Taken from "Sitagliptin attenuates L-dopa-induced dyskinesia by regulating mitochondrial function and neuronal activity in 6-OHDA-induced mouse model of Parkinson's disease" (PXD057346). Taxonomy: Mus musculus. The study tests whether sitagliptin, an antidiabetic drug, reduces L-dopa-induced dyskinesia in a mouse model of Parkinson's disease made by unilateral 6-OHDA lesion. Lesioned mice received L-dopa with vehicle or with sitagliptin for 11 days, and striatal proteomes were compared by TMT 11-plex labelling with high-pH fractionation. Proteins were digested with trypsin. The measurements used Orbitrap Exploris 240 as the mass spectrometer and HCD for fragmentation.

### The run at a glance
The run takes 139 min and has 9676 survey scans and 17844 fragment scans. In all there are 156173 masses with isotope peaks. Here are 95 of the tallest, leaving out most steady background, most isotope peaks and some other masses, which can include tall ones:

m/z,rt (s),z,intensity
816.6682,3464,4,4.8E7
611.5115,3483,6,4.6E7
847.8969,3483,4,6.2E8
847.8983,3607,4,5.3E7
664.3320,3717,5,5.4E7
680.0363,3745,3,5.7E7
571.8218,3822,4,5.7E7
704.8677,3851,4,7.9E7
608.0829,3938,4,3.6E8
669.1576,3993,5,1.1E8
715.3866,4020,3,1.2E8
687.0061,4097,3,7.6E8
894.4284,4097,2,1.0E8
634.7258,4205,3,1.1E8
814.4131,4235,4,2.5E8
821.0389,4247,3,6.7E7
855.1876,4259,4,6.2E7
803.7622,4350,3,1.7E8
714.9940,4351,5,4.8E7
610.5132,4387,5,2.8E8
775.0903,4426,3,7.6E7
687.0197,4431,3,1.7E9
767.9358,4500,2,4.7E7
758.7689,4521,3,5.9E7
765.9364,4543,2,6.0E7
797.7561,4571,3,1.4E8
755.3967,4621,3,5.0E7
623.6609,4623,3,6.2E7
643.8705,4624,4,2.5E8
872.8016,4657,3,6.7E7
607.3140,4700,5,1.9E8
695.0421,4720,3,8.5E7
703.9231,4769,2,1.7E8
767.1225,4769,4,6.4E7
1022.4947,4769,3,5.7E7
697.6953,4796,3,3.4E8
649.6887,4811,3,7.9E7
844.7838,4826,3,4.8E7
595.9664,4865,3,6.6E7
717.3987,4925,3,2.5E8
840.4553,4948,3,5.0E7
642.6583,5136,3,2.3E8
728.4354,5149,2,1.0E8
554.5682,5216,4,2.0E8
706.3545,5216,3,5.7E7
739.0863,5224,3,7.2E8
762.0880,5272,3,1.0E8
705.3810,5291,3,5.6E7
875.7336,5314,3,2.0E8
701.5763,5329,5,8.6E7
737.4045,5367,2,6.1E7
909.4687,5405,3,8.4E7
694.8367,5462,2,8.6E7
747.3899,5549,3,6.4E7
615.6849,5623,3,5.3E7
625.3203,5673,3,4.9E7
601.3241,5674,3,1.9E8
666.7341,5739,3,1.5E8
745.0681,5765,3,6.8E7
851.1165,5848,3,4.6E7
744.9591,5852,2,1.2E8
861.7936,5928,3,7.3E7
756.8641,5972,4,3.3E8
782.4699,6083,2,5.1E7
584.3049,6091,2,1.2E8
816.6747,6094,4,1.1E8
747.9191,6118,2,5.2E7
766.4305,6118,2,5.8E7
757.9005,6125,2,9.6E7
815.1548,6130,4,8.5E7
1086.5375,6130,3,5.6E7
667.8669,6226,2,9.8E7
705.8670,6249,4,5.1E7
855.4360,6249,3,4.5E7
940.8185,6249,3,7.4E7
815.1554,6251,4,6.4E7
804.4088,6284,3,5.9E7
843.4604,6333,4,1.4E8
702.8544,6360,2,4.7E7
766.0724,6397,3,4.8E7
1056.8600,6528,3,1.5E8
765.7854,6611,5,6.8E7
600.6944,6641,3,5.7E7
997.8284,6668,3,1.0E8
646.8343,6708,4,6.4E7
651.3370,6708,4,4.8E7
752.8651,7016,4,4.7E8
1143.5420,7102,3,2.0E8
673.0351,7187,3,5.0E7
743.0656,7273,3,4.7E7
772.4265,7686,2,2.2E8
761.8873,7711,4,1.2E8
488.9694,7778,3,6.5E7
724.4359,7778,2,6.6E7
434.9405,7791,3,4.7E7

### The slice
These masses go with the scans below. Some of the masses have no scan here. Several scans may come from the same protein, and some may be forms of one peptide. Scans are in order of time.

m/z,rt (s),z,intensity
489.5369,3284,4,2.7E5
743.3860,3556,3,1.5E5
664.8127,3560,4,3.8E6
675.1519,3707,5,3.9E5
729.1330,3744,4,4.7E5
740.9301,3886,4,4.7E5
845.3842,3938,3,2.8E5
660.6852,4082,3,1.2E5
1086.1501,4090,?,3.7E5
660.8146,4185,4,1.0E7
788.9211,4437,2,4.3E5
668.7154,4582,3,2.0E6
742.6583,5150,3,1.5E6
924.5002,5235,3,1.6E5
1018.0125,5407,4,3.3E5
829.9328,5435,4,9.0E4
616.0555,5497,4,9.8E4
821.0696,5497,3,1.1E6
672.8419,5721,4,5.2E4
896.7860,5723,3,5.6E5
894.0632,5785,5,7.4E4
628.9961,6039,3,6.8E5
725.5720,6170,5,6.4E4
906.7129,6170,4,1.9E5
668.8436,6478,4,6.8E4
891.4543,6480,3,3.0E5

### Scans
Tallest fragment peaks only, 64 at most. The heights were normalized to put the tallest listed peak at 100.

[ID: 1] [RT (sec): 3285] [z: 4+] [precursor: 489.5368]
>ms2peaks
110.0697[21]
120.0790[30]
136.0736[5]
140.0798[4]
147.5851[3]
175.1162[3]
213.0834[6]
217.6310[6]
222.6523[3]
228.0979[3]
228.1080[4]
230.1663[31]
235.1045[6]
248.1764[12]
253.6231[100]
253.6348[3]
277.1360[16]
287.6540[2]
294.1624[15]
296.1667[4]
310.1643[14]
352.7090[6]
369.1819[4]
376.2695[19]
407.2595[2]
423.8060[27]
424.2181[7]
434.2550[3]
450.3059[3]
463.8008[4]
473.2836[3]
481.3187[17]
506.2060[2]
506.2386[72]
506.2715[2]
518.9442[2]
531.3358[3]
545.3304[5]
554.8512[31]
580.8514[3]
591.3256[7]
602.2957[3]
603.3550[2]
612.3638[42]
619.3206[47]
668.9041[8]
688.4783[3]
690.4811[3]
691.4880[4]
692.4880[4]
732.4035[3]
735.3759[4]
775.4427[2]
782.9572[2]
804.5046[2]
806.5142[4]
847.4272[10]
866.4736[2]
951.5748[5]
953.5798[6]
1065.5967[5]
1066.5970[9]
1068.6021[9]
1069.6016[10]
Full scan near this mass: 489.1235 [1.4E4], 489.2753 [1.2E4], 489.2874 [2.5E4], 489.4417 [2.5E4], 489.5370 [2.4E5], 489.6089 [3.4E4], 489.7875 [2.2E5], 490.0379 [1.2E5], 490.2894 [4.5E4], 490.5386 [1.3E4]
Rank 1: HRPDLIDFDK[TMT6plex]LK[TMT6plex] (high, 99%)
From: Spectrin beta chain, non-erythrocytic 1 (Sptbn1, Q62261) (or a close relative)
Peak labels:
y1: 376.2695
y3^2: 423.8060
y4^2: 481.3187
y5^2: 554.8512
y6^2: 612.3638
y7^2: 668.9041
y9^2: 782.9572
b2: 294.1624
b2^2: 147.5851
b4: 506.2386
b4^2: 253.6231
b5: 619.3206
b5^2: 310.1643
b6: 732.4035
b7: 847.4272
b7^2: 424.2181
y6-H2O^2: 603.3550
b2-NH3: 277.1360
b5-NH3: 602.2957
a5: 591.3256
internal-PD: 213.0834
internal-RPD: 369.1819
internal-DK[TMT6plex]: 473.2836
internal-DFDK[TMT6plex]: 735.3759
Imm-H: 110.0697
Imm-F: 120.0790
whole tag: 230.1663

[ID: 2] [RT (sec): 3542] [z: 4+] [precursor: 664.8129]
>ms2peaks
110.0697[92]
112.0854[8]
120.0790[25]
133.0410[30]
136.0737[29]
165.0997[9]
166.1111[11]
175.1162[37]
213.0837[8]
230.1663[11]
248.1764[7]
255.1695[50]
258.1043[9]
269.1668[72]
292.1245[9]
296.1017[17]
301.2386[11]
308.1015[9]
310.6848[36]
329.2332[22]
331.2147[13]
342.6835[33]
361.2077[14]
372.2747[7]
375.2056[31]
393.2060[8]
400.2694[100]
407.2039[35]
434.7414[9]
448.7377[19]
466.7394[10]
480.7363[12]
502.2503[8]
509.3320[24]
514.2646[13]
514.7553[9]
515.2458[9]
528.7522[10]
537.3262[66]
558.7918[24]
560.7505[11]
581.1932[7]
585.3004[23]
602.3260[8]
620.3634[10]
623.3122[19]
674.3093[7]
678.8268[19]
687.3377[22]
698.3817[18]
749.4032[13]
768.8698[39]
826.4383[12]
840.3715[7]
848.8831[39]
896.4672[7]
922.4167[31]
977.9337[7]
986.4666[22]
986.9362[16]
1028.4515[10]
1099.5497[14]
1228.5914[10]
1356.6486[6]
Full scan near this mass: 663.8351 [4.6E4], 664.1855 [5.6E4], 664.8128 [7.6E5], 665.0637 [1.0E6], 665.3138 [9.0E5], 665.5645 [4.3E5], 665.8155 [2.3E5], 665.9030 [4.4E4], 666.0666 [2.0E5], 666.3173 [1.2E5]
Rank 1: [TMT6plex]-VAHM[Oxidation]EFC[Carbamidomethyl]YQELC[Carbamidomethyl]QLAAERR (high, 99%)
From: Spectrin beta chain, non-erythrocytic 1 (Sptbn1, Q62261)
Peak labels:
y1: 175.1162
y2: 331.2147
y2^2: 166.1111
y5: 602.3260
y8^2: 502.2503
y9^2: 558.7918
y10^2: 623.3122
y11^2: 687.3377
y12^2: 768.8698
y13^2: 848.8831
y14^2: 922.4167
y15^2: 986.9362
b1: 329.2332
b2: 400.2694
b3: 537.3262
b3^2: 269.1668
b4^2: 342.6835
b5^2: 407.2039
b6^2: 480.7363
b7^2: 560.7505
y4-NH3: 514.2646
y5-NH3: 585.3004
y6-NH3: 698.3817
y7-NH3: 826.4383
y8-NH3: 986.4666
y9-NH3: 1099.5497
y10-NH3: 1228.5914
y11-NH3: 1356.6486
y11-NH3^2: 678.8268
y13-NH3^2: 840.3715
y15-H2O^2: 977.9337
b4-CH4SO: 620.3634
b5-CH4SO: 749.4032
b6-CH4SO: 896.4672
a1: 301.2386
a2: 372.2747
a3: 509.3320
internal-QE: 258.1043
internal-YQ: 292.1245
internal-FC[Carbamidomethyl]: 308.1015
internal-C[Carbamidomethyl]YQE: 581.1932
Imm-H: 110.0697
Imm-R-NH3: 112.0854
Imm-F: 120.0790
Imm-C(cam): 133.0410
Imm-Y: 136.0737
whole tag: 230.1663

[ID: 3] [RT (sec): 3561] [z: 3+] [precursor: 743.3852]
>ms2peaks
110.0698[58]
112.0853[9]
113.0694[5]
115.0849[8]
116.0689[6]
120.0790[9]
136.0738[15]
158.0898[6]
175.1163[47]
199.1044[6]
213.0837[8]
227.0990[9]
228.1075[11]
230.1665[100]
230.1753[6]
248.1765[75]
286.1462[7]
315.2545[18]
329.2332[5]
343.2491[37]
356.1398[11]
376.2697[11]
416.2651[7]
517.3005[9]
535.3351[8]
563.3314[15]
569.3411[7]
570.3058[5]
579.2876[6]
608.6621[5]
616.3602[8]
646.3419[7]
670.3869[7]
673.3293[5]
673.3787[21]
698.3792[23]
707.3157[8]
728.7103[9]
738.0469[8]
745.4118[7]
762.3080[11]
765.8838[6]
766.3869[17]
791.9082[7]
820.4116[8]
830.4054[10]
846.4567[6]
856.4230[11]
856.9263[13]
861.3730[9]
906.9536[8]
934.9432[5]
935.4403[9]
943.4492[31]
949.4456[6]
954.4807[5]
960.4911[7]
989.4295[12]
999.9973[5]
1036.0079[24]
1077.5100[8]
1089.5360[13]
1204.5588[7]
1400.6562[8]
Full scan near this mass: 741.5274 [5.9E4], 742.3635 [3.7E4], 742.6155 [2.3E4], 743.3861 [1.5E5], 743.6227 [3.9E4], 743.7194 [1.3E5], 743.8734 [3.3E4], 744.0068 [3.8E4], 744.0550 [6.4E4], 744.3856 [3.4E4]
Rank 1: [TMT6plex]-LPEELGRDQ[Deamidated]NTVETLQR (medium, 75%); or [TMT6plex]-LPEELGRDQN[Deamidated]TVETLQR (very low, 25%)
These differ only in where the modification sits.
From: Spectrin beta chain, non-erythrocytic 1 (Sptbn1, Q62261)
Peak labels (best match):
y1: 175.1163
y4: 517.3005
y5: 646.3419
y6: 745.4118
y7: 846.4567
y8: 960.4911
y9: 1089.5360
y10: 1204.5588
y13^2: 765.8838
y14^2: 830.4054
y16^2: 943.4492
b1: 343.2491
b3: 569.3411
b4: 698.3792
b8^2: 570.3058
b12^2: 791.9082
b13^2: 856.4230
b14^2: 906.9536
y1-NH3: 158.0898
y2-NH3: 286.1462
y12-NH3: 1400.6562
y16-NH3^2: 934.9432
b15-H2O^2: 954.4807
a1: 315.2545
a4: 670.3869
internal-PEE: 356.1398
Imm-R-NH3: 112.0853
whole tag: 230.1665
b13^2 isotope: 856.9263
y16-NH3^2 isotope: 935.4403

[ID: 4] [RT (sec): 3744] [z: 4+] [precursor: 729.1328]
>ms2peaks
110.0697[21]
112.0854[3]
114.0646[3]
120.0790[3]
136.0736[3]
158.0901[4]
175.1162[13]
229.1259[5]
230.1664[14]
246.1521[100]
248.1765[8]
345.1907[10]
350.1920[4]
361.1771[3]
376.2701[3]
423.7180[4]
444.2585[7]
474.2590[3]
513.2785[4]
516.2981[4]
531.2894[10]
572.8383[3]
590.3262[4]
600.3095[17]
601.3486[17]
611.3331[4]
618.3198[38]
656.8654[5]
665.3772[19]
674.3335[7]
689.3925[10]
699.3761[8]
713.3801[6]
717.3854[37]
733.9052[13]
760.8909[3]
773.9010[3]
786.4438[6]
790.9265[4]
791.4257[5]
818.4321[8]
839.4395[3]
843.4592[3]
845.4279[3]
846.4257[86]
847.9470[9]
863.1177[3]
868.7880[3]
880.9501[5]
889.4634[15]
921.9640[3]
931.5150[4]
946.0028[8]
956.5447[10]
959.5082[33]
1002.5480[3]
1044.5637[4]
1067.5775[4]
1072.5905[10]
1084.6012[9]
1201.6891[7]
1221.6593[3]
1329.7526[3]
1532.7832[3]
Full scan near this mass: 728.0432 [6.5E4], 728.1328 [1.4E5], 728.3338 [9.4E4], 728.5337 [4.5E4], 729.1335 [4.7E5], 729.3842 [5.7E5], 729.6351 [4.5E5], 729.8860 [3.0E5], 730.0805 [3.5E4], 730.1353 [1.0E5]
Rank 1: [TMT6plex]-DVSSVELLM[Oxidation]NNHQGIK[TMT6plex]AEIDAR (high, 99%)
From: Spectrin beta chain, non-erythrocytic 1 (Sptbn1, Q62261)
Peak labels:
y1: 175.1162
y2: 246.1521
y3: 361.1771
y4: 474.2590
y6: 674.3335
y7^2: 516.2981
y8^2: 572.8383
y9: 1201.6891
y9^2: 601.3486
y10: 1329.7526
y10^2: 665.3772
y11^2: 733.9052
y12^2: 790.9265
y13^2: 847.9470
b1: 345.1907
b2: 444.2585
b3: 531.2894
b4: 618.3198
b5: 717.3854
b6: 846.4257
b7: 959.5082
b8: 1072.5905
y1-NH3: 158.0901
y2-NH3: 229.1259
y10-NH3^2: 656.8654
y13-NH3^2: 839.4395
b3-H2O: 513.2785
b4-H2O: 600.3095
b5-H2O: 699.3761
a4: 590.3262
a5: 689.3925
a6: 818.4321
a7: 931.5150
Imm-H: 110.0697
Imm-R-NH3: 112.0854
whole tag: 230.1664
y12^2 isotope: 791.4257

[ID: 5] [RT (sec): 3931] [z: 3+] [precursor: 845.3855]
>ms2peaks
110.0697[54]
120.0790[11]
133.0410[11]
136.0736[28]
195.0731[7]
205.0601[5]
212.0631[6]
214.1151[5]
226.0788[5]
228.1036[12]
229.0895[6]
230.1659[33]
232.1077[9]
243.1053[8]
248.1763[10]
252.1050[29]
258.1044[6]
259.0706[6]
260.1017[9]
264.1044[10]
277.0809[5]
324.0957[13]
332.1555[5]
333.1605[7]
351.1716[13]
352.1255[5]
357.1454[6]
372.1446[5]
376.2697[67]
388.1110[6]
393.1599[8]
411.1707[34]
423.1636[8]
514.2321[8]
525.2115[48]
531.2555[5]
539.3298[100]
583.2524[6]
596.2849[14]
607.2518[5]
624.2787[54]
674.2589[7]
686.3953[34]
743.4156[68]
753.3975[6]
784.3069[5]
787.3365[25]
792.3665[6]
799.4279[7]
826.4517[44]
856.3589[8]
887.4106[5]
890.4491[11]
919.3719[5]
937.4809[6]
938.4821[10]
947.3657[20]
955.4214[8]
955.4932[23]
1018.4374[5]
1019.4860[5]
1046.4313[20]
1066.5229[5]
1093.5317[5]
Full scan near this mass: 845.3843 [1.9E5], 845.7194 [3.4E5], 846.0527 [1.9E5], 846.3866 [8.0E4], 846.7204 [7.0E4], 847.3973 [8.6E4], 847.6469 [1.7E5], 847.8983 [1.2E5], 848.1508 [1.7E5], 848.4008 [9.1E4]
Rank 1: SWHNVYC[Carbamidomethyl]VINNQEM[Oxidation]GFYK[TMT6plex] (high, 99%)
From: Spectrin beta chain, non-erythrocytic 1 (Sptbn1, Q62261)
Peak labels:
y1: 376.2697
y2: 539.3298
y3: 686.3953
y4: 743.4156
y5: 890.4491
y6: 1019.4860
b3: 411.1707
b4: 525.2115
b5: 624.2787
b6: 787.3365
b7: 947.3657
b8: 1046.4313
y5-CH4SO: 826.4517
y6-CH4SO: 955.4932
b3-H2O: 393.1599
b5-NH3: 607.2518
a5: 596.2849
a7: 919.3719
a8: 1018.4374
internal-M[Oxidation]G: 205.0601
internal-NV: 214.1151
internal-NN: 229.0895
internal-C[Carbamidomethyl]V-CO: 232.1077
internal-NQ: 243.1053
internal-HN: 252.1050
internal-QE: 258.1044
internal-EM[Oxidation]-H2O: 259.0706
internal-C[Carbamidomethyl]V: 260.1017
internal-EM[Oxidation]: 277.0809
internal-YC[Carbamidomethyl]: 324.0957
internal-HNV: 351.1716
internal-M[Oxidation]GF: 352.1255
internal-NNQ: 357.1454
internal-NQE: 372.1446
internal-VYC[Carbamidomethyl]: 423.1636
internal-HNVY: 514.2321
Imm-H: 110.0697
Imm-F: 120.0790
Imm-C(cam): 133.0410
Imm-Y: 136.0736
whole tag: 230.1659

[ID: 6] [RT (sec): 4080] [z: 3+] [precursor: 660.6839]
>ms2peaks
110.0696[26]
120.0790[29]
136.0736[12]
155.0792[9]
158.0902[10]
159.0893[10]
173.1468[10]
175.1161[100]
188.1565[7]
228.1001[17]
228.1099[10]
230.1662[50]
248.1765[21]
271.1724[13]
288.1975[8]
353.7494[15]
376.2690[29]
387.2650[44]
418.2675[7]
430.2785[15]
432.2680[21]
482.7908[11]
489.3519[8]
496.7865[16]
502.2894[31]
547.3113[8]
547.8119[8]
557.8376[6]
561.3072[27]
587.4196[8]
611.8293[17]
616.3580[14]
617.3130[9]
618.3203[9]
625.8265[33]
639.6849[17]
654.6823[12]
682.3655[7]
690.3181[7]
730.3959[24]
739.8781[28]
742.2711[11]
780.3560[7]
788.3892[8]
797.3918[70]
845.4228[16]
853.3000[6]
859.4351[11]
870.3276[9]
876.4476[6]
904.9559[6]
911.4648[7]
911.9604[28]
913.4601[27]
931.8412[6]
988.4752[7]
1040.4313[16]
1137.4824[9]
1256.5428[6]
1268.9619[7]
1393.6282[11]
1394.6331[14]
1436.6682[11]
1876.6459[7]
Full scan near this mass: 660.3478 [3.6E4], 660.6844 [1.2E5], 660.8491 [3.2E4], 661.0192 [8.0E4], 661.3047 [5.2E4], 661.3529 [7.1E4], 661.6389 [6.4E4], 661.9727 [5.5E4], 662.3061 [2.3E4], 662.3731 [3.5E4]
Rank 1: [TMT6plex]-K[TMT6plex]FEEEELDDVLR (high, 99%)
From: Probable JmjC domain-containing histone demethylation protein 2C (Jmjd1c, Q69ZK6)
Peak labels:
y1: 175.1161
y2: 288.1975
y3: 387.2650
y4: 502.2894
y5: 617.3130
y6: 730.3959
y7: 859.4351
y8: 988.4752
y11: 1393.6282
b1: 587.4196
b3^2: 432.2680
b4^2: 496.7865
b5^2: 561.3072
b6^2: 625.8265
b7^2: 682.3655
b8^2: 739.8781
b9^2: 797.3918
y1-NH3: 158.0902
y2-NH3: 271.1724
b9-H2O^2: 788.3892
prec-H2O^3: 654.6823
Imm-F: 120.0790
whole tag: 230.1662
y11 isotope: 1394.6331

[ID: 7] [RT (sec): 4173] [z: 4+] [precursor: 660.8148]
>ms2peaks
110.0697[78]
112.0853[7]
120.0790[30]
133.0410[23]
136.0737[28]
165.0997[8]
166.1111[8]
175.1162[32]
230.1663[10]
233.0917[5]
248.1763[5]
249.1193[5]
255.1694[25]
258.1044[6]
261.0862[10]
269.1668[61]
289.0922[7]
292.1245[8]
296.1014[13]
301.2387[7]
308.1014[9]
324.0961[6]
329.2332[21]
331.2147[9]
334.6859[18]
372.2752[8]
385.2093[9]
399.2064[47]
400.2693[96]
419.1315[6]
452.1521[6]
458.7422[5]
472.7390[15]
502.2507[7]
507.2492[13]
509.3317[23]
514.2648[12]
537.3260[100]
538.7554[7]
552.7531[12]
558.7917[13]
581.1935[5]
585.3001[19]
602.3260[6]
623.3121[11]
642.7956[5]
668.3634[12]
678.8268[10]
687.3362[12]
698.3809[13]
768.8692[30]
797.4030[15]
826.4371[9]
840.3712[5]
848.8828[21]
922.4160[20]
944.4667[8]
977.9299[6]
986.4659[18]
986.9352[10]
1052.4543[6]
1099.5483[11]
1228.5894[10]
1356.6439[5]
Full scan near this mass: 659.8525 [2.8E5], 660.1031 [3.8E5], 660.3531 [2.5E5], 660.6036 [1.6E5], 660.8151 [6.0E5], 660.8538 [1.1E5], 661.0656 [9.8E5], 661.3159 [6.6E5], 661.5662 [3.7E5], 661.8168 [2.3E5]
Relative to scan 2, the neutral mass is about 15.99 Da lighter. The peaks in common include scan 2's y8^2, y9^2, y10^2, y11^2, y12^2, y13^2, y14^2 and y15^2. Shifted by that mass, divided by the ion's charge: scan 2's b4^2 to 334.6859, b5^2 to 399.2064, b6^2 to 472.7390, b7^2 to 552.7531.
Rank 1: [TMT6plex]-VAHMEFC[Carbamidomethyl]YQELC[Carbamidomethyl]QLAAERR (high, 99%)
From: Spectrin beta chain, non-erythrocytic 1 (Sptbn1, Q62261)
Peak labels:
y1: 175.1162
y2: 331.2147
y2^2: 166.1111
y5: 602.3260
y8^2: 502.2507
y9^2: 558.7917
y10^2: 623.3121
y11^2: 687.3362
y12^2: 768.8692
y13^2: 848.8828
y14^2: 922.4160
y15^2: 986.9352
y16^2: 1052.4543
b1: 329.2332
b2: 400.2693
b3: 537.3260
b3^2: 269.1668
b4: 668.3634
b4^2: 334.6859
b5: 797.4030
b5^2: 399.2064
b6: 944.4667
b6^2: 472.7390
b7^2: 552.7531
y4-NH3: 514.2648
y5-NH3: 585.3001
y6-NH3: 698.3809
y7-NH3: 826.4371
y8-NH3: 986.4659
y9-NH3: 1099.5483
y10-NH3: 1228.5894
y11-NH3: 1356.6439
y11-NH3^2: 678.8268
y13-NH3^2: 840.3712
y15-H2O^2: 977.9299
a1: 301.2387
a2: 372.2752
a3: 509.3317
internal-ME-CO: 233.0917
internal-QE: 258.1044
internal-ME: 261.0862
internal-C[Carbamidomethyl]Q: 289.0922
internal-YQ: 292.1245
internal-C[Carbamidomethyl]Y-CO: 296.1014
internal-FC[Carbamidomethyl]: 308.1014
internal-C[Carbamidomethyl]Y: 324.0961
internal-C[Carbamidomethyl]YQ: 452.1521
internal-C[Carbamidomethyl]YQE: 581.1935
Imm-H: 110.0697
Imm-R-NH3: 112.0853
Imm-F: 120.0790
Imm-C(cam): 133.0410
Imm-Y: 136.0737
whole tag: 230.1663

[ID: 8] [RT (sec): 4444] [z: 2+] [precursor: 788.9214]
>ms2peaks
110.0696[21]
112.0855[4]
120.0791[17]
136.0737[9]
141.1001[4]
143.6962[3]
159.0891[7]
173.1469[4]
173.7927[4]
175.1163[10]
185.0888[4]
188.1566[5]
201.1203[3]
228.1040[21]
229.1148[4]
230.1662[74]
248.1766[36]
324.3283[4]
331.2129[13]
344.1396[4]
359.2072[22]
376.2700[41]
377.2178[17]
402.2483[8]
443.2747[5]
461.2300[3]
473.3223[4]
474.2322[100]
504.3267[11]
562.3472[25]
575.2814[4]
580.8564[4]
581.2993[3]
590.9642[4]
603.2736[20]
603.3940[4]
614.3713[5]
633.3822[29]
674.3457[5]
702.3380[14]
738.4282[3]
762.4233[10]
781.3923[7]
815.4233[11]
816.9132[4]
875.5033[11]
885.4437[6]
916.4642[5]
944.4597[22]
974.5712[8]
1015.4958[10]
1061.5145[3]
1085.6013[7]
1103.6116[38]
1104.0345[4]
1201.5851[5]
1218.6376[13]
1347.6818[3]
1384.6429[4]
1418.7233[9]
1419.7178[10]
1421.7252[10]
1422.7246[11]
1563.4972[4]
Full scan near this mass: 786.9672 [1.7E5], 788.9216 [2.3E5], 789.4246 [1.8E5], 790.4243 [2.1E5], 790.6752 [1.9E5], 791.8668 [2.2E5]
Rank 1: [TMT6plex]-EN[Deamidated]EVLEAWK[TMT6plex] (high, 99%)
From: Spectrin beta chain, non-erythrocytic 1 (Sptbn1, Q62261)
Peak labels:
y1: 376.2700
y2: 562.3472
y3: 633.3822
y4: 762.4233
y5: 875.5033
y6: 974.5712
y7: 1103.6116
y8: 1218.6376
b1: 359.2072
b2: 474.2322
b3: 603.2736
b4: 702.3380
b5: 815.4233
b6: 944.4597
b7: 1015.4958
b8: 1201.5851
y7-H2O: 1085.6013
a1: 331.2129
a3: 575.2814
a4: 674.3457
a6: 916.4642
internal-EV-CO: 201.1203
internal-EV: 229.1148
internal-N[Deamidated]EV: 344.1396
Imm-W: 159.0891
whole tag: 230.1662

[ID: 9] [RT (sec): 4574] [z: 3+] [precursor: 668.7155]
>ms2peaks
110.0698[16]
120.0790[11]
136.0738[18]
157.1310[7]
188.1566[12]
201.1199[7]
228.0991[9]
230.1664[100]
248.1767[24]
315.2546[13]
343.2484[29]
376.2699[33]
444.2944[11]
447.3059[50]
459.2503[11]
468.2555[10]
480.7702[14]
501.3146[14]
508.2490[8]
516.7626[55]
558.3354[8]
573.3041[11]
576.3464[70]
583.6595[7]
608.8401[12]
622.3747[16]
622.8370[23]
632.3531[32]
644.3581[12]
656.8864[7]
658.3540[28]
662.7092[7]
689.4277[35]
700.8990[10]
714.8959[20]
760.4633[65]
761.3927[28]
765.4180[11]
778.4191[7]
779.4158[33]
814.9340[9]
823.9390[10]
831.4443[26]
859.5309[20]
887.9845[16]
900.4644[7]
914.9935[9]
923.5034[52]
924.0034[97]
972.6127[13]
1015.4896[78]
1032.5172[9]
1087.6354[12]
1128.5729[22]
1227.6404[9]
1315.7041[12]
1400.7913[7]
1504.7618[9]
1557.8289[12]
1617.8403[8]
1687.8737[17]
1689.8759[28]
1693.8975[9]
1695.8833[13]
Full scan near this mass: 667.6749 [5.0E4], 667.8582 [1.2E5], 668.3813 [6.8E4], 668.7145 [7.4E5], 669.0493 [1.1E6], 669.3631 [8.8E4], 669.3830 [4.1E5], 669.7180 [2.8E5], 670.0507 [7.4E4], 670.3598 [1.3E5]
Rank 1: [TMT6plex]-LTGMERDLVAIEAK[TMT6plex] (high, 99%)
From: Spectrin beta chain, non-erythrocytic 1 (Sptbn1, Q62261)
Peak labels:
y1: 376.2699
y2: 447.3059
y3: 576.3464
y4: 689.4277
y5: 760.4633
y6: 859.5309
y7: 972.6127
y8: 1087.6354
y9^2: 622.3747
y13^2: 831.4443
b1: 343.2484
b2: 444.2944
b3: 501.3146
b4: 632.3531
b5: 761.3927
b6^2: 459.2503
b7: 1032.5172
b7^2: 516.7626
b8^2: 573.3041
b9^2: 622.8370
b10: 1315.7041
b10^2: 658.3540
b11^2: 714.8959
b12: 1557.8289
b12^2: 779.4158
b13^2: 814.9340
y3-H2O: 558.3354
b6-NH3: 900.4644
b7-NH3: 1015.4896
b7-NH3^2: 508.2490
b8-NH3: 1128.5729
b9-NH3: 1227.6404
a1: 315.2546
prec-H2O^3: 662.7092
whole tag: 230.1664

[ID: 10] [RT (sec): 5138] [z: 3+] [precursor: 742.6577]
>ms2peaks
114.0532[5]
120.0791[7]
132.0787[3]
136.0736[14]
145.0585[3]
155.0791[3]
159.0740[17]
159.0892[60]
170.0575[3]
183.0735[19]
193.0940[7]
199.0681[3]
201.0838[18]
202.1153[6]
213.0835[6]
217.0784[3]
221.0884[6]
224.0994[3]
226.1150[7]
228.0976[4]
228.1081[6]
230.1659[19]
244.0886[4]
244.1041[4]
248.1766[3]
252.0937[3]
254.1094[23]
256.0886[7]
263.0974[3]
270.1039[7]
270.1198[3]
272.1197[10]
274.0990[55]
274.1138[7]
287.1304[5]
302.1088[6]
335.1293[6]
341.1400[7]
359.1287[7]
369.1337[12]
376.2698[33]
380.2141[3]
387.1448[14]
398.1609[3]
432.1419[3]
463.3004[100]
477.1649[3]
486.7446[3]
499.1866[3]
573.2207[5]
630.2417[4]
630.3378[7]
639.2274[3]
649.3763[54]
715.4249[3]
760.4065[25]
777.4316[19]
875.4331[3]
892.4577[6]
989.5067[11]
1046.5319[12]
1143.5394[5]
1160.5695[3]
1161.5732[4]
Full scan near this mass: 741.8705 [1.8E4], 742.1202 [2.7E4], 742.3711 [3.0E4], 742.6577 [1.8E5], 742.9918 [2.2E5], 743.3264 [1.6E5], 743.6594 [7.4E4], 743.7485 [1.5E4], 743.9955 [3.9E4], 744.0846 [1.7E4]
Rank 1: [Acetyl]-ASADWGYGSENGPDQWSK[TMT6plex] (high, 99%)
From: Carbonic anhydrase 1 (Ca1, P13634)
Peak labels:
y1: 376.2698
y2: 463.3004
y3: 649.3763
y4: 777.4316
y5: 892.4577
y6: 989.5067
y7: 1046.5319
y8: 1160.5695
b1: 114.0532
b2: 201.0838
b3: 272.1197
b4: 387.1448
b5: 573.2207
b6: 630.2417
y4-NH3: 760.4065
y4-H2O^2: 380.2141
y5-NH3: 875.4331
y6-NH3^2: 486.7446
y8-NH3: 1143.5394
b2-H2O: 183.0735
b3-H2O: 254.1094
b4-H2O: 369.1337
internal-GS: 145.0585
internal-GP: 155.0791
internal-SA: 159.0740
internal-GY-CO: 193.0940
internal-SE-H2O: 199.0681
internal-PD: 213.0835
internal-SE: 217.0784
internal-GY: 221.0884
internal-EN: 244.0886
internal-WG: 244.1041
internal-SAD-H2O: 256.0886
internal-GPD: 270.1039
internal-SAD: 274.0990
internal-WS: 274.1138
internal-DW: 302.1088
internal-PDQ: 341.1400
internal-DWG: 359.1287
internal-ENGP: 398.1609
Imm-Y: 136.0736
Imm-W: 159.0892
whole tag: 230.1659

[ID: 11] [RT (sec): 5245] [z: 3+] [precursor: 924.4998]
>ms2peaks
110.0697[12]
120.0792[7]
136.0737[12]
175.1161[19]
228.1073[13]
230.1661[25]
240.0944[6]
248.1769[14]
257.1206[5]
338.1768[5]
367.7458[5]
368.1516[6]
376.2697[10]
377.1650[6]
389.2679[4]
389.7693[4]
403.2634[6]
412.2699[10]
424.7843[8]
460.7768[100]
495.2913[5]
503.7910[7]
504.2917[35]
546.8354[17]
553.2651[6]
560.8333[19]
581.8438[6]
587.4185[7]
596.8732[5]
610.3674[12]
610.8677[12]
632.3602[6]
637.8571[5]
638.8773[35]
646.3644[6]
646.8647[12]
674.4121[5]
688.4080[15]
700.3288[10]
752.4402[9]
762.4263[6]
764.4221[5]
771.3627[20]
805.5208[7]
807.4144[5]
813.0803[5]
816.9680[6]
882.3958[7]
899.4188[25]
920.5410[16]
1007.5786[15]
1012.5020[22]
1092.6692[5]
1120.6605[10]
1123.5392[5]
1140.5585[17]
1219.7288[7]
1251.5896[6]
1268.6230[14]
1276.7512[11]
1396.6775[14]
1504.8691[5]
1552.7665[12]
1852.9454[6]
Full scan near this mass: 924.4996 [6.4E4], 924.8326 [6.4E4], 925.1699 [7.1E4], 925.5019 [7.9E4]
Rank 1: [TMT6plex]-K[TMT6plex]FAN[Deamidated]SLVGVQQQLQAFNTYR (high, 99%)
From: Spectrin beta chain, non-erythrocytic 1 (Sptbn1, Q62261)
Peak labels:
y1: 175.1161
y2: 338.1768
y4: 553.2651
y5: 700.3288
y6: 771.3627
y7: 899.4188
y8: 1012.5020
y9: 1140.5585
y10: 1268.6230
y11: 1396.6775
y13: 1552.7665
b1: 587.4185
b2^2: 367.7458
b3: 805.5208
b3^2: 403.2634
b4: 920.5410
b4^2: 460.7768
b5: 1007.5786
b5^2: 504.2917
b6: 1120.6605
b6^2: 560.8333
b7: 1219.7288
b7^2: 610.3674
b8: 1276.7512
b8^2: 638.8773
b9^2: 688.4080
b10^2: 752.4402
y7-NH3: 882.3958
y9-NH3: 1123.5392
y10-NH3: 1251.5896
b5-H2O^2: 495.2913
a6: 1092.6692
internal-QQ: 257.1206
Imm-F: 120.0792
Imm-Y: 136.0737
whole tag: 230.1661
b7^2 isotope: 610.8677

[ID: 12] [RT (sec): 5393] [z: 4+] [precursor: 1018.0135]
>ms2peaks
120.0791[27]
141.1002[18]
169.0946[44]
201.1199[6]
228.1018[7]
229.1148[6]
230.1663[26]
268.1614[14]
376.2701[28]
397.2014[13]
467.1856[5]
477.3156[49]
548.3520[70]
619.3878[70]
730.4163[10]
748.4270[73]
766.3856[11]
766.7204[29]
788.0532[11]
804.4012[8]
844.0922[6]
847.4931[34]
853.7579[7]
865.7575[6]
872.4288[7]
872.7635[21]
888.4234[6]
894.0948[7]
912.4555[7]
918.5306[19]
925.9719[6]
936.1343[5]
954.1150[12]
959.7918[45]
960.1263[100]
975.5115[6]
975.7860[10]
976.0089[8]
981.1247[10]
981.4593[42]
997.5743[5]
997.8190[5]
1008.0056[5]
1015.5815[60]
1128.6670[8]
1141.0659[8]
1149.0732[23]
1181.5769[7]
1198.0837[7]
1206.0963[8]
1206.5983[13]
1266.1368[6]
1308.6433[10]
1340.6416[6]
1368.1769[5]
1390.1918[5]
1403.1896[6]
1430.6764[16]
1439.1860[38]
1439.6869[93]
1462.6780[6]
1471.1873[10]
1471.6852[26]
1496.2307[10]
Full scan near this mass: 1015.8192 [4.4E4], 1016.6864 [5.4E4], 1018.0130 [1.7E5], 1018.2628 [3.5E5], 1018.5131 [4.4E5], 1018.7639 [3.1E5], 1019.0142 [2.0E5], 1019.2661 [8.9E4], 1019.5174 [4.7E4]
Rank 1: [TMT6plex]-AAM[Oxidation]RETWLSENQRLVSQDNFGFDLPAVEAATK[TMT6plex] (fairly high, 90%)
From: Spectrin beta chain, non-erythrocytic 1 (Sptbn1, Q62261)
Peak labels:
y1: 376.2701
y2: 477.3156
y3: 548.3520
y4: 619.3878
y5: 748.4270
y6: 847.4931
y7: 918.5306
y8: 1015.5815
y9: 1128.6670
y15^2: 912.4555
b23^2: 1471.1873
b23^3: 981.1247
y5-H2O: 730.4163
y8-H2O: 997.5743
b6-NH3: 888.4234
b23-NH3^2: 1462.6780
internal-PAV: 268.1614
internal-DLPA: 397.2014
internal-FGFD: 467.1856
Imm-F: 120.0791
whole tag: 230.1663
b23^2 isotope: 1471.6852

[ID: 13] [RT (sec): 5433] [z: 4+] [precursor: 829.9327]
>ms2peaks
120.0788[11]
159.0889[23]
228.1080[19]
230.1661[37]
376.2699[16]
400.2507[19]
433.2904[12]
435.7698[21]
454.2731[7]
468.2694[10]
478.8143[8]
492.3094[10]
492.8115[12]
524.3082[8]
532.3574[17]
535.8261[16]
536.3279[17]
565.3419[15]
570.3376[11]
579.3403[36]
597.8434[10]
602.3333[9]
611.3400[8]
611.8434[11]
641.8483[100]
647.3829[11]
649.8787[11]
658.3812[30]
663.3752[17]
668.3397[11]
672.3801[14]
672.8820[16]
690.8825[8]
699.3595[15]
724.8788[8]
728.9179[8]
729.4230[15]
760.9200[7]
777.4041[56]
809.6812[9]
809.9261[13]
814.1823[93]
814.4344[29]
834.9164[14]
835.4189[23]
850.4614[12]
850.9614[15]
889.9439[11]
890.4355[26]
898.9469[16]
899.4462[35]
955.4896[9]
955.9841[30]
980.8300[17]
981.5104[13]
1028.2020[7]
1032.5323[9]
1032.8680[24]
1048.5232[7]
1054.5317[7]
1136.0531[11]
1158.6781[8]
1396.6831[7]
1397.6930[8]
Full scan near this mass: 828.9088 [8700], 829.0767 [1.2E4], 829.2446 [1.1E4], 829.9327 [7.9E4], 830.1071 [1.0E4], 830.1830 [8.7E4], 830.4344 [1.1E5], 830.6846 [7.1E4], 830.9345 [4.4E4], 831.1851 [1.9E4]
Rank 1: [TMT6plex]-M[Oxidation]K[TMT6plex]EALSSWLQDGVDGFQFRDVGK[TMT6plex] (high, 99%)
From: Amino acid transporter heavy chain SLC3A2 (Slc3a2, P10852)
Peak labels:
y1: 376.2699
y2: 433.2904
y3: 532.3574
y4: 647.3829
y9^2: 641.8483
y10^2: 699.3595
y12^2: 777.4041
y13^2: 834.9164
y14^2: 898.9469
y15^2: 955.4896
y16^2: 1048.5232
b5^2: 524.3082
b7^2: 611.3400
b9^2: 760.9200
y14-H2O^2: 889.9439
y14-NH3^2: 890.4355
b7-H2O^2: 602.3333
Imm-F: 120.0788
Imm-W: 159.0889
whole tag: 230.1661
b7^2 isotope: 611.8434
y13^2 isotope: 835.4189

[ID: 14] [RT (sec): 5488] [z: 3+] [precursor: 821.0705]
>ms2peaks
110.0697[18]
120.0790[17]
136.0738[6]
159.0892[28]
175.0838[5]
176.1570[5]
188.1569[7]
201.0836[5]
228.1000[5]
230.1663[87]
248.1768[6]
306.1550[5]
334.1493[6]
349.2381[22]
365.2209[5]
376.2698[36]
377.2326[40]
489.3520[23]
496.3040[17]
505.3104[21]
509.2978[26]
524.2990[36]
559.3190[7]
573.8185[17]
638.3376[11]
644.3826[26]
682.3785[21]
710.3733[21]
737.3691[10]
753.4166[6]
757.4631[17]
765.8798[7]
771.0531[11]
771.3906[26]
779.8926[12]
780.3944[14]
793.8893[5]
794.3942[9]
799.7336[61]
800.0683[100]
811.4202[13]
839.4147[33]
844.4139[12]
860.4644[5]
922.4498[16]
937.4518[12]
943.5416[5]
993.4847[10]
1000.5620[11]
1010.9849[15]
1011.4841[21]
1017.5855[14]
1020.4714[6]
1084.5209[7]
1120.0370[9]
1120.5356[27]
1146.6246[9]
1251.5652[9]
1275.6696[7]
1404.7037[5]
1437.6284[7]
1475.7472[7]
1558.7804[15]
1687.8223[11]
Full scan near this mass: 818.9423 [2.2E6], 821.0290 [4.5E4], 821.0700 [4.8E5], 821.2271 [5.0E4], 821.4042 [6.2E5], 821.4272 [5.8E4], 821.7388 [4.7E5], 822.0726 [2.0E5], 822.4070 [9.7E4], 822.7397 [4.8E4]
Rank 1: [TMT6plex]-FFWEM[Oxidation]AEEEGWIREK[TMT6plex] (high, 99%)
From: Spectrin beta chain, non-erythrocytic 1 (Sptbn1, Q62261)
Peak labels:
y1: 376.2698
y2: 505.3104
y6: 1017.5855
y6^2: 509.2978
y7: 1146.6246
y7^2: 573.8185
y8: 1275.6696
y8^2: 638.3376
y9: 1404.7037
y10: 1475.7472
b1: 377.2326
b2: 524.2990
b3: 710.3733
b4: 839.4147
y3-NH3: 644.3826
y4-NH3: 757.4631
y5-NH3: 943.5416
y6-NH3: 1000.5620
y11-CH4SO: 1558.7804
y12-CH4SO: 1687.8223
b5-CH4SO: 922.4498
b6-CH4SO: 993.4847
b8-CH4SO: 1251.5652
b10-CH4SO: 1437.6284
a1: 349.2381
a2: 496.3040
a3: 682.3785
a4: 811.4202
prec-CH4SO^3: 799.7336
internal-AE: 201.0836
internal-FW-CO: 306.1550
internal-FW: 334.1493
Imm-F: 120.0790
Imm-W: 159.0892
whole tag: 230.1663
prec-CH4SO^3 isotope: 800.0683

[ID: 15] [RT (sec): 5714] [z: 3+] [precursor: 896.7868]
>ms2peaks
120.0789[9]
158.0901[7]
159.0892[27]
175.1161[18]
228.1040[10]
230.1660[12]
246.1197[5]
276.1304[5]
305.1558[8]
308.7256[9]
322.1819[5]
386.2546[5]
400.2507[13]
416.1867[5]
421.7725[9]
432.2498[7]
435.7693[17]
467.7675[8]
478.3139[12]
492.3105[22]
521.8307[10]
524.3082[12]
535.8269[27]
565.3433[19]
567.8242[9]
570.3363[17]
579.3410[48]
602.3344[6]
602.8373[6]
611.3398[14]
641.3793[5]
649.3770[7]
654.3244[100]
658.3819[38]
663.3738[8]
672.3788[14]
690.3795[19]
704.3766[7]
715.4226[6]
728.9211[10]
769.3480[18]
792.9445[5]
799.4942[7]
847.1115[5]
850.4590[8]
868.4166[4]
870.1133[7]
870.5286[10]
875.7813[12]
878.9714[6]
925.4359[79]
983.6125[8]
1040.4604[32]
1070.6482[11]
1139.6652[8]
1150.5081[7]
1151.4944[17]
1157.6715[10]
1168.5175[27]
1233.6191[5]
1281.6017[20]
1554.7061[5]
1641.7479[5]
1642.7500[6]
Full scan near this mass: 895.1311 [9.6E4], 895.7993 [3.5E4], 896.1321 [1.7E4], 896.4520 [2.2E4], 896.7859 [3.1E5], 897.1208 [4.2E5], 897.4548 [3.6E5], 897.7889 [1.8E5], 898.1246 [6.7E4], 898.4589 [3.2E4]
Rank 1: [TMT6plex]-M[Oxidation]K[TMT6plex]EALSSWLQDGVDGFQFR (high, 99%)
From: Amino acid transporter heavy chain SLC3A2 (Slc3a2, P10852)
Peak labels:
y1: 175.1161
y2: 322.1819
y5: 654.3244
y6: 769.3480
y7: 868.4166
y8: 925.4359
y9: 1040.4604
y10: 1168.5175
y11: 1281.6017
y13: 1554.7061
y14: 1641.7479
b3^2: 432.2498
b4^2: 467.7675
b5^2: 524.3082
b6^2: 567.8242
b7^2: 611.3398
b8^2: 704.3766
y1-NH3: 158.0901
y2-NH3: 305.1558
y10-H2O: 1150.5081
y10-NH3: 1151.4944
b3-CH4SO: 799.4942
b4-CH4SO: 870.5286
b5-CH4SO: 983.6125
b6-CH4SO: 1070.6482
b7-CH4SO: 1157.6715
b7-H2O^2: 602.3344
internal-FQ: 276.1304
Imm-F: 120.0789
Imm-W: 159.0892
whole tag: 230.1660
b7-H2O^2 isotope: 602.8373
y14 isotope: 1642.7500

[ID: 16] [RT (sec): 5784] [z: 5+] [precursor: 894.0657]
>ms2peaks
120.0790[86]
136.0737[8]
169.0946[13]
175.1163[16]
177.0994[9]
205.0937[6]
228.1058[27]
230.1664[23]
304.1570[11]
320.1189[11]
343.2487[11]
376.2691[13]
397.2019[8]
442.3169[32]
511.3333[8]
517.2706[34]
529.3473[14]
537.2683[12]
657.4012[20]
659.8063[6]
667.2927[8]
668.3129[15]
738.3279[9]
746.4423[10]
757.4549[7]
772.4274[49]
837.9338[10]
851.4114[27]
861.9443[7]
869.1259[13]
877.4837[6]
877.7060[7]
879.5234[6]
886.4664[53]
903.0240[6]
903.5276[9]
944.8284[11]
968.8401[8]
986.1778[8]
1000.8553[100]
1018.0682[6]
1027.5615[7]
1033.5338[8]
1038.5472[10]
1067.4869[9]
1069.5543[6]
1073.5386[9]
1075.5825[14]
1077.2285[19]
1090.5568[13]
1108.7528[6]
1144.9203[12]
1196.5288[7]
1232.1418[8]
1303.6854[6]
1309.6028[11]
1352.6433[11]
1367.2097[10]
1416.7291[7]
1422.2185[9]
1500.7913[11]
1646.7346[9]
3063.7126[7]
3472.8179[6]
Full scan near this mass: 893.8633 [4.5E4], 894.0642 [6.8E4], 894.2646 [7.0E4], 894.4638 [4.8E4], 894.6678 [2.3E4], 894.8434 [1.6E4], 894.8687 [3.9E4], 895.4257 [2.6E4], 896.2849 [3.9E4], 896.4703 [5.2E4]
Rank 1: [TMT6plex]-LVSQDNFGFDLPAVEAATK[TMT6plex]K[TMT6plex]HEAIETDIAAYEER isolated at M+1 (high, 99%)
From: Spectrin beta chain, non-erythrocytic 1 (Sptbn1, Q62261)
Peak labels:
y1: 175.1163
y2: 304.1570
y5: 667.2927
y6: 738.3279
y7: 851.4114
y9: 1067.4869
y10: 1196.5288
y11: 1309.6028
y14: 1646.7346
y20^2: 1367.2097
y21^2: 1416.7291
y21^3: 944.8284
y23^2: 1500.7913
y23^3: 1000.8553
y24^3: 1038.5472
y27^3: 1144.9203
b1: 343.2487
b2: 442.3169
b3: 529.3473
b4: 657.4012
b5: 772.4274
b6: 886.4664
b7: 1033.5338
b8: 1090.5568
b10: 1352.6433
b3-H2O: 511.3333
b8-NH3: 1073.5386
internal-PA: 169.0946
internal-FG-CO: 177.0994
internal-FG: 205.0937
internal-GFD: 320.1189
internal-DLPA: 397.2019
Imm-F: 120.0790
Imm-Y: 136.0737
whole tag: 230.1664

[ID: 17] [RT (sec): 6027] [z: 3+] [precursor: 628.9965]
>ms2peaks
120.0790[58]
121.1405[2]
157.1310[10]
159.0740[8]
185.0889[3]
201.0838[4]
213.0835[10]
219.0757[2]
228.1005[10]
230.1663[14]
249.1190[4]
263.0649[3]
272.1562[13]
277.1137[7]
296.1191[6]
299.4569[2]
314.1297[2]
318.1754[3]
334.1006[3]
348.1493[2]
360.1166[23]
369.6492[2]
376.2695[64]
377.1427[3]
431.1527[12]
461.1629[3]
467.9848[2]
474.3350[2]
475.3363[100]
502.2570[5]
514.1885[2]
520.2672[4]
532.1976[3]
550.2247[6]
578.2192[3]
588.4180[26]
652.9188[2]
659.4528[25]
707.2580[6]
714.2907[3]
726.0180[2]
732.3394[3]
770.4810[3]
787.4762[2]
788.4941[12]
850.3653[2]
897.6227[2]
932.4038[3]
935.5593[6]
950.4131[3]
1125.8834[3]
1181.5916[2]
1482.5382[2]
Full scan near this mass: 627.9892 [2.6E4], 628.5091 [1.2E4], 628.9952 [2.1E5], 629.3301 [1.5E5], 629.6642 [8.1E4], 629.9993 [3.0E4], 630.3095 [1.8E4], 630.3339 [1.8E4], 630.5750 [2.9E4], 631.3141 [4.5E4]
Rank 1: TGLFTPDM[Oxidation]AFEAIVK[TMT6plex] (high, 99%)
From: Dynamin-3 (Dnm3, Q8BZ98)
Peak labels:
y1: 376.2695
y2: 475.3363
y3: 588.4180
y4: 659.4528
y5: 788.4941
y6: 935.5593
b2: 159.0740
b3: 272.1562
b5: 520.2672
b7: 732.3394
b9: 950.4131
y5-H2O: 770.4810
b5-H2O: 502.2570
b9-H2O: 932.4038
internal-PD-CO: 185.0889
internal-EA: 201.0838
internal-PD: 213.0835
internal-M[Oxidation]A: 219.0757
internal-FT: 249.1190
internal-DM[Oxidation]: 263.0649
internal-FE: 277.1137
internal-TPD-H2O: 296.1191
internal-TPD: 314.1297
internal-GLF: 318.1754
internal-DM[Oxidation]A: 334.1006
internal-AFE: 348.1493
internal-PDM[Oxidation]: 360.1166
internal-PDM[Oxidation]A: 431.1527
internal-TPDM[Oxidation]: 461.1629
internal-PDM[Oxidation]AF: 578.2192
internal-PDM[Oxidation]AFE: 707.2580
Imm-F: 120.0790
whole tag: 230.1663

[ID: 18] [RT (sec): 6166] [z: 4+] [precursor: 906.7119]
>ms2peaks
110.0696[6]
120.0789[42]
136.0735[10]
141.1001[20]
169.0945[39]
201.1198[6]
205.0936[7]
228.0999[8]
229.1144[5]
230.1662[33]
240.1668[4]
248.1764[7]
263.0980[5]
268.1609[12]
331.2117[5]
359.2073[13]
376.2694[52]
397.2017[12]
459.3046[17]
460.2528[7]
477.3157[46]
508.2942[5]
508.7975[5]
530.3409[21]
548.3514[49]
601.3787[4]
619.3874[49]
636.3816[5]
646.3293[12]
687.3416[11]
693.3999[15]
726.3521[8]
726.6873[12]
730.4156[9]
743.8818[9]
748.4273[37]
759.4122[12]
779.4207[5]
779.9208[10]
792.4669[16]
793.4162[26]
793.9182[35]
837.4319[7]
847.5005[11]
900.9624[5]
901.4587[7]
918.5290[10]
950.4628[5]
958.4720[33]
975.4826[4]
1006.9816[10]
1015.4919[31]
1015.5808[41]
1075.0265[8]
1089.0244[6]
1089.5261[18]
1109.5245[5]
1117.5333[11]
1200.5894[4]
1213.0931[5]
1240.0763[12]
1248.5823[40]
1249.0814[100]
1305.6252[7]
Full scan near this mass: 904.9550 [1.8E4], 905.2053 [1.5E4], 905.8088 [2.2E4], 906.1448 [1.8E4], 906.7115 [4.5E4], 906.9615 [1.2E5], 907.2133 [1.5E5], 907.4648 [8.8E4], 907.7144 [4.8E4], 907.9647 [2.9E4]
Compared with scan 12, this peptide measures about 445.21 Da lighter. Shared peaks include that scan's y1, y2, y3, y4, y5, y6, y7 and y8. Moved by the same mass, divided by the ion's charge: that scan's b23^2 to 1248.5823 (b19^2 here).
Rank 1: [TMT6plex]-ETWLSENQRLVSQDNFGFDLPAVEAATK[TMT6plex] (high, 99%)
From: Spectrin beta chain, non-erythrocytic 1 (Sptbn1, Q62261)
Peak labels:
y1: 376.2694
y2: 477.3157
y3: 548.3514
y4: 619.3874
y5: 748.4273
y6: 847.5005
y7: 918.5290
y8: 1015.5808
y8^2: 508.2942
b1: 359.2073
b2: 460.2528
b3: 646.3293
b4: 759.4122
b6: 975.4826
b7: 1089.5261
b9^2: 687.3416
b10^2: 743.8818
b11^2: 793.4162
b13^2: 900.9624
b14^2: 958.4720
b15^2: 1015.4919
b16^2: 1089.0244
b17^2: 1117.5333
b19^2: 1248.5823
y2-H2O: 459.3046
y3-H2O: 530.3409
y4-H2O: 601.3787
y5-H2O: 730.4156
b15-NH3^2: 1006.9816
b19-NH3^2: 1240.0763
a1: 331.2117
internal-PA-CO: 141.1001
internal-PA: 169.0945
internal-LS: 201.1198
internal-FG: 205.0936
internal-DL: 229.1144
internal-FD: 263.0980
internal-PAV: 268.1609
internal-DLPA: 397.2017
Imm-F: 120.0789
whole tag: 230.1662
y8^2 isotope: 508.7975
b11^2 isotope: 793.9182
b13^2 isotope: 901.4587
b19^2 isotope: 1249.0814

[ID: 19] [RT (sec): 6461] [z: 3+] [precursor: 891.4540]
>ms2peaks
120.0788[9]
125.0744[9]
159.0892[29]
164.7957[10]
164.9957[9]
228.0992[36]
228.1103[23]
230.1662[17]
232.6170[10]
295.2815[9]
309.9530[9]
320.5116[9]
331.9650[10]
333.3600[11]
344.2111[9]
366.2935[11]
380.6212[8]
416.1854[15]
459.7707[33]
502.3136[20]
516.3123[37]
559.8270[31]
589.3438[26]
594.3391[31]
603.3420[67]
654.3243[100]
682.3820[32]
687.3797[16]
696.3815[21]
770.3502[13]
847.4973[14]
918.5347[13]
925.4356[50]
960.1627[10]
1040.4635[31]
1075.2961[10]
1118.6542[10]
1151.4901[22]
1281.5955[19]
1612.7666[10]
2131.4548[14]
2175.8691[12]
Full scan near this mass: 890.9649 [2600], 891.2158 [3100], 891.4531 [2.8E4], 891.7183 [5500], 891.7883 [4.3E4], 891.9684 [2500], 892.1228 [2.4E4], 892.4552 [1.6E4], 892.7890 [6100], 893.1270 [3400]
Relative to scan 15, the neutral mass is about 16.00 Da lighter. Shared peaks include that scan's y5, y8, y9 and y11. Shifted by that mass, divided by the ion's charge: that scan's b4^2 to 459.7707, b5^2 to 516.3123, b6^2 to 559.8270, b7^2 to 603.3420, b8^2 to 696.3815.
Rank 1: [TMT6plex]-MK[TMT6plex]EALSSWLQDGVDGFQFR (high, 99%)
From: Amino acid transporter heavy chain SLC3A2 (Slc3a2, P10852)
Peak labels:
y5: 654.3243
y8: 925.4356
y9: 1040.4635
y11: 1281.5955
b3: 847.4973
b4: 918.5347
b4^2: 459.7707
b5^2: 516.3123
b6: 1118.6542
b6^2: 559.8270
b7^2: 603.3420
b8^2: 696.3815
y10-NH3: 1151.4901
b7-H2O^2: 594.3391
b8-H2O^2: 687.3797
Imm-F: 120.0788
Imm-W: 159.0892
whole tag: 230.1662

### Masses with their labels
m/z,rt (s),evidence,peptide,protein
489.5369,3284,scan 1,HRPDLIDFDK[TMT6plex]LK[TMT6plex],Sptbn1 (or a close relative)
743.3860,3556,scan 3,[TMT6plex]-LPEELGRDQ[Deamidated]NTVETLQR (site uncertain),Sptbn1
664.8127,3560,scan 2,[TMT6plex]-VAHM[Oxidation]EFC[Carbamidomethyl]YQELC[Carbamidomethyl]QLAAERR,Sptbn1
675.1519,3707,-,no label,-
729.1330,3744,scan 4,[TMT6plex]-DVSSVELLM[Oxidation]NNHQGIK[TMT6plex]AEIDAR,Sptbn1
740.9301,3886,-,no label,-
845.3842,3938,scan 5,SWHNVYC[Carbamidomethyl]VINNQEM[Oxidation]GFYK[TMT6plex],Sptbn1
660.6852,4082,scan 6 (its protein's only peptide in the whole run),[TMT6plex]-K[TMT6plex]FEEEELDDVLR,Jmjd1c (rests on one peptide)
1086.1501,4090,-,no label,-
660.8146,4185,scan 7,[TMT6plex]-VAHMEFC[Carbamidomethyl]YQELC[Carbamidomethyl]QLAAERR,Sptbn1
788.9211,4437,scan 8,[TMT6plex]-EN[Deamidated]EVLEAWK[TMT6plex],Sptbn1
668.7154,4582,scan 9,[TMT6plex]-LTGMERDLVAIEAK[TMT6plex],Sptbn1
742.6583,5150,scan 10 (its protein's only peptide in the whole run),[Acetyl]-ASADWGYGSENGPDQWSK[TMT6plex],Ca1 (rests on one peptide)
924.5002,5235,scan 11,[TMT6plex]-K[TMT6plex]FAN[Deamidated]SLVGVQQQLQAFNTYR,Sptbn1
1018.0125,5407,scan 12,[TMT6plex]-AAM[Oxidation]RETWLSENQRLVSQDNFGFDLPAVEAATK[TMT6plex],Sptbn1
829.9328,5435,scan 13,[TMT6plex]-M[Oxidation]K[TMT6plex]EALSSWLQDGVDGFQFRDVGK[TMT6plex],Slc3a2
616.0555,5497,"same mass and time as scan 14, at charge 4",[TMT6plex]-FFWEM[Oxidation]AEEEGWIREK[TMT6plex],Sptbn1
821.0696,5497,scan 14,[TMT6plex]-FFWEM[Oxidation]AEEEGWIREK[TMT6plex],Sptbn1
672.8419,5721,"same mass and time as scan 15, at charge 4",[TMT6plex]-M[Oxidation]K[TMT6plex]EALSSWLQDGVDGFQFR,Slc3a2
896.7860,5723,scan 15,[TMT6plex]-M[Oxidation]K[TMT6plex]EALSSWLQDGVDGFQFR,Slc3a2
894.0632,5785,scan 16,[TMT6plex]-LVSQDNFGFDLPAVEAATK[TMT6plex]K[TMT6plex]HEAIETDIAAYEER isolated at M+1,Sptbn1
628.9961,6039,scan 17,TGLFTPDM[Oxidation]AFEAIVK[TMT6plex],Dnm3
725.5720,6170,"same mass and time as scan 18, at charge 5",[TMT6plex]-ETWLSENQRLVSQDNFGFDLPAVEAATK[TMT6plex],Sptbn1
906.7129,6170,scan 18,[TMT6plex]-ETWLSENQRLVSQDNFGFDLPAVEAATK[TMT6plex],Sptbn1
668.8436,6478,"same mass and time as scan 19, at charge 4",[TMT6plex]-MK[TMT6plex]EALSSWLQDGVDGFQFR,Slc3a2
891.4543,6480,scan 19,[TMT6plex]-MK[TMT6plex]EALSSWLQDGVDGFQFR,Slc3a2

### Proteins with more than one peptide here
- Scans 1, 2, 3, 4, 5, 7, 8, 9, 11, 12, 14, 16 and 18: 12 peptides of Spectrin beta chain, non-erythrocytic 1 (Sptbn1, Q62261). These scans cover residues 215-226, 329-348, 431-477, 613-631, 643-657, 998-1011, 1828-1844, 1886-1894, 1942-1963 and 2220-2237 of its 2363 residues. 1 of the peptides could also come from a close relative.
- Scans 13, 15 and 19: 2 peptides of Amino acid transporter heavy chain SLC3A2 (Slc3a2, P10852). These scans cover residues 224-246 of its 526 residues.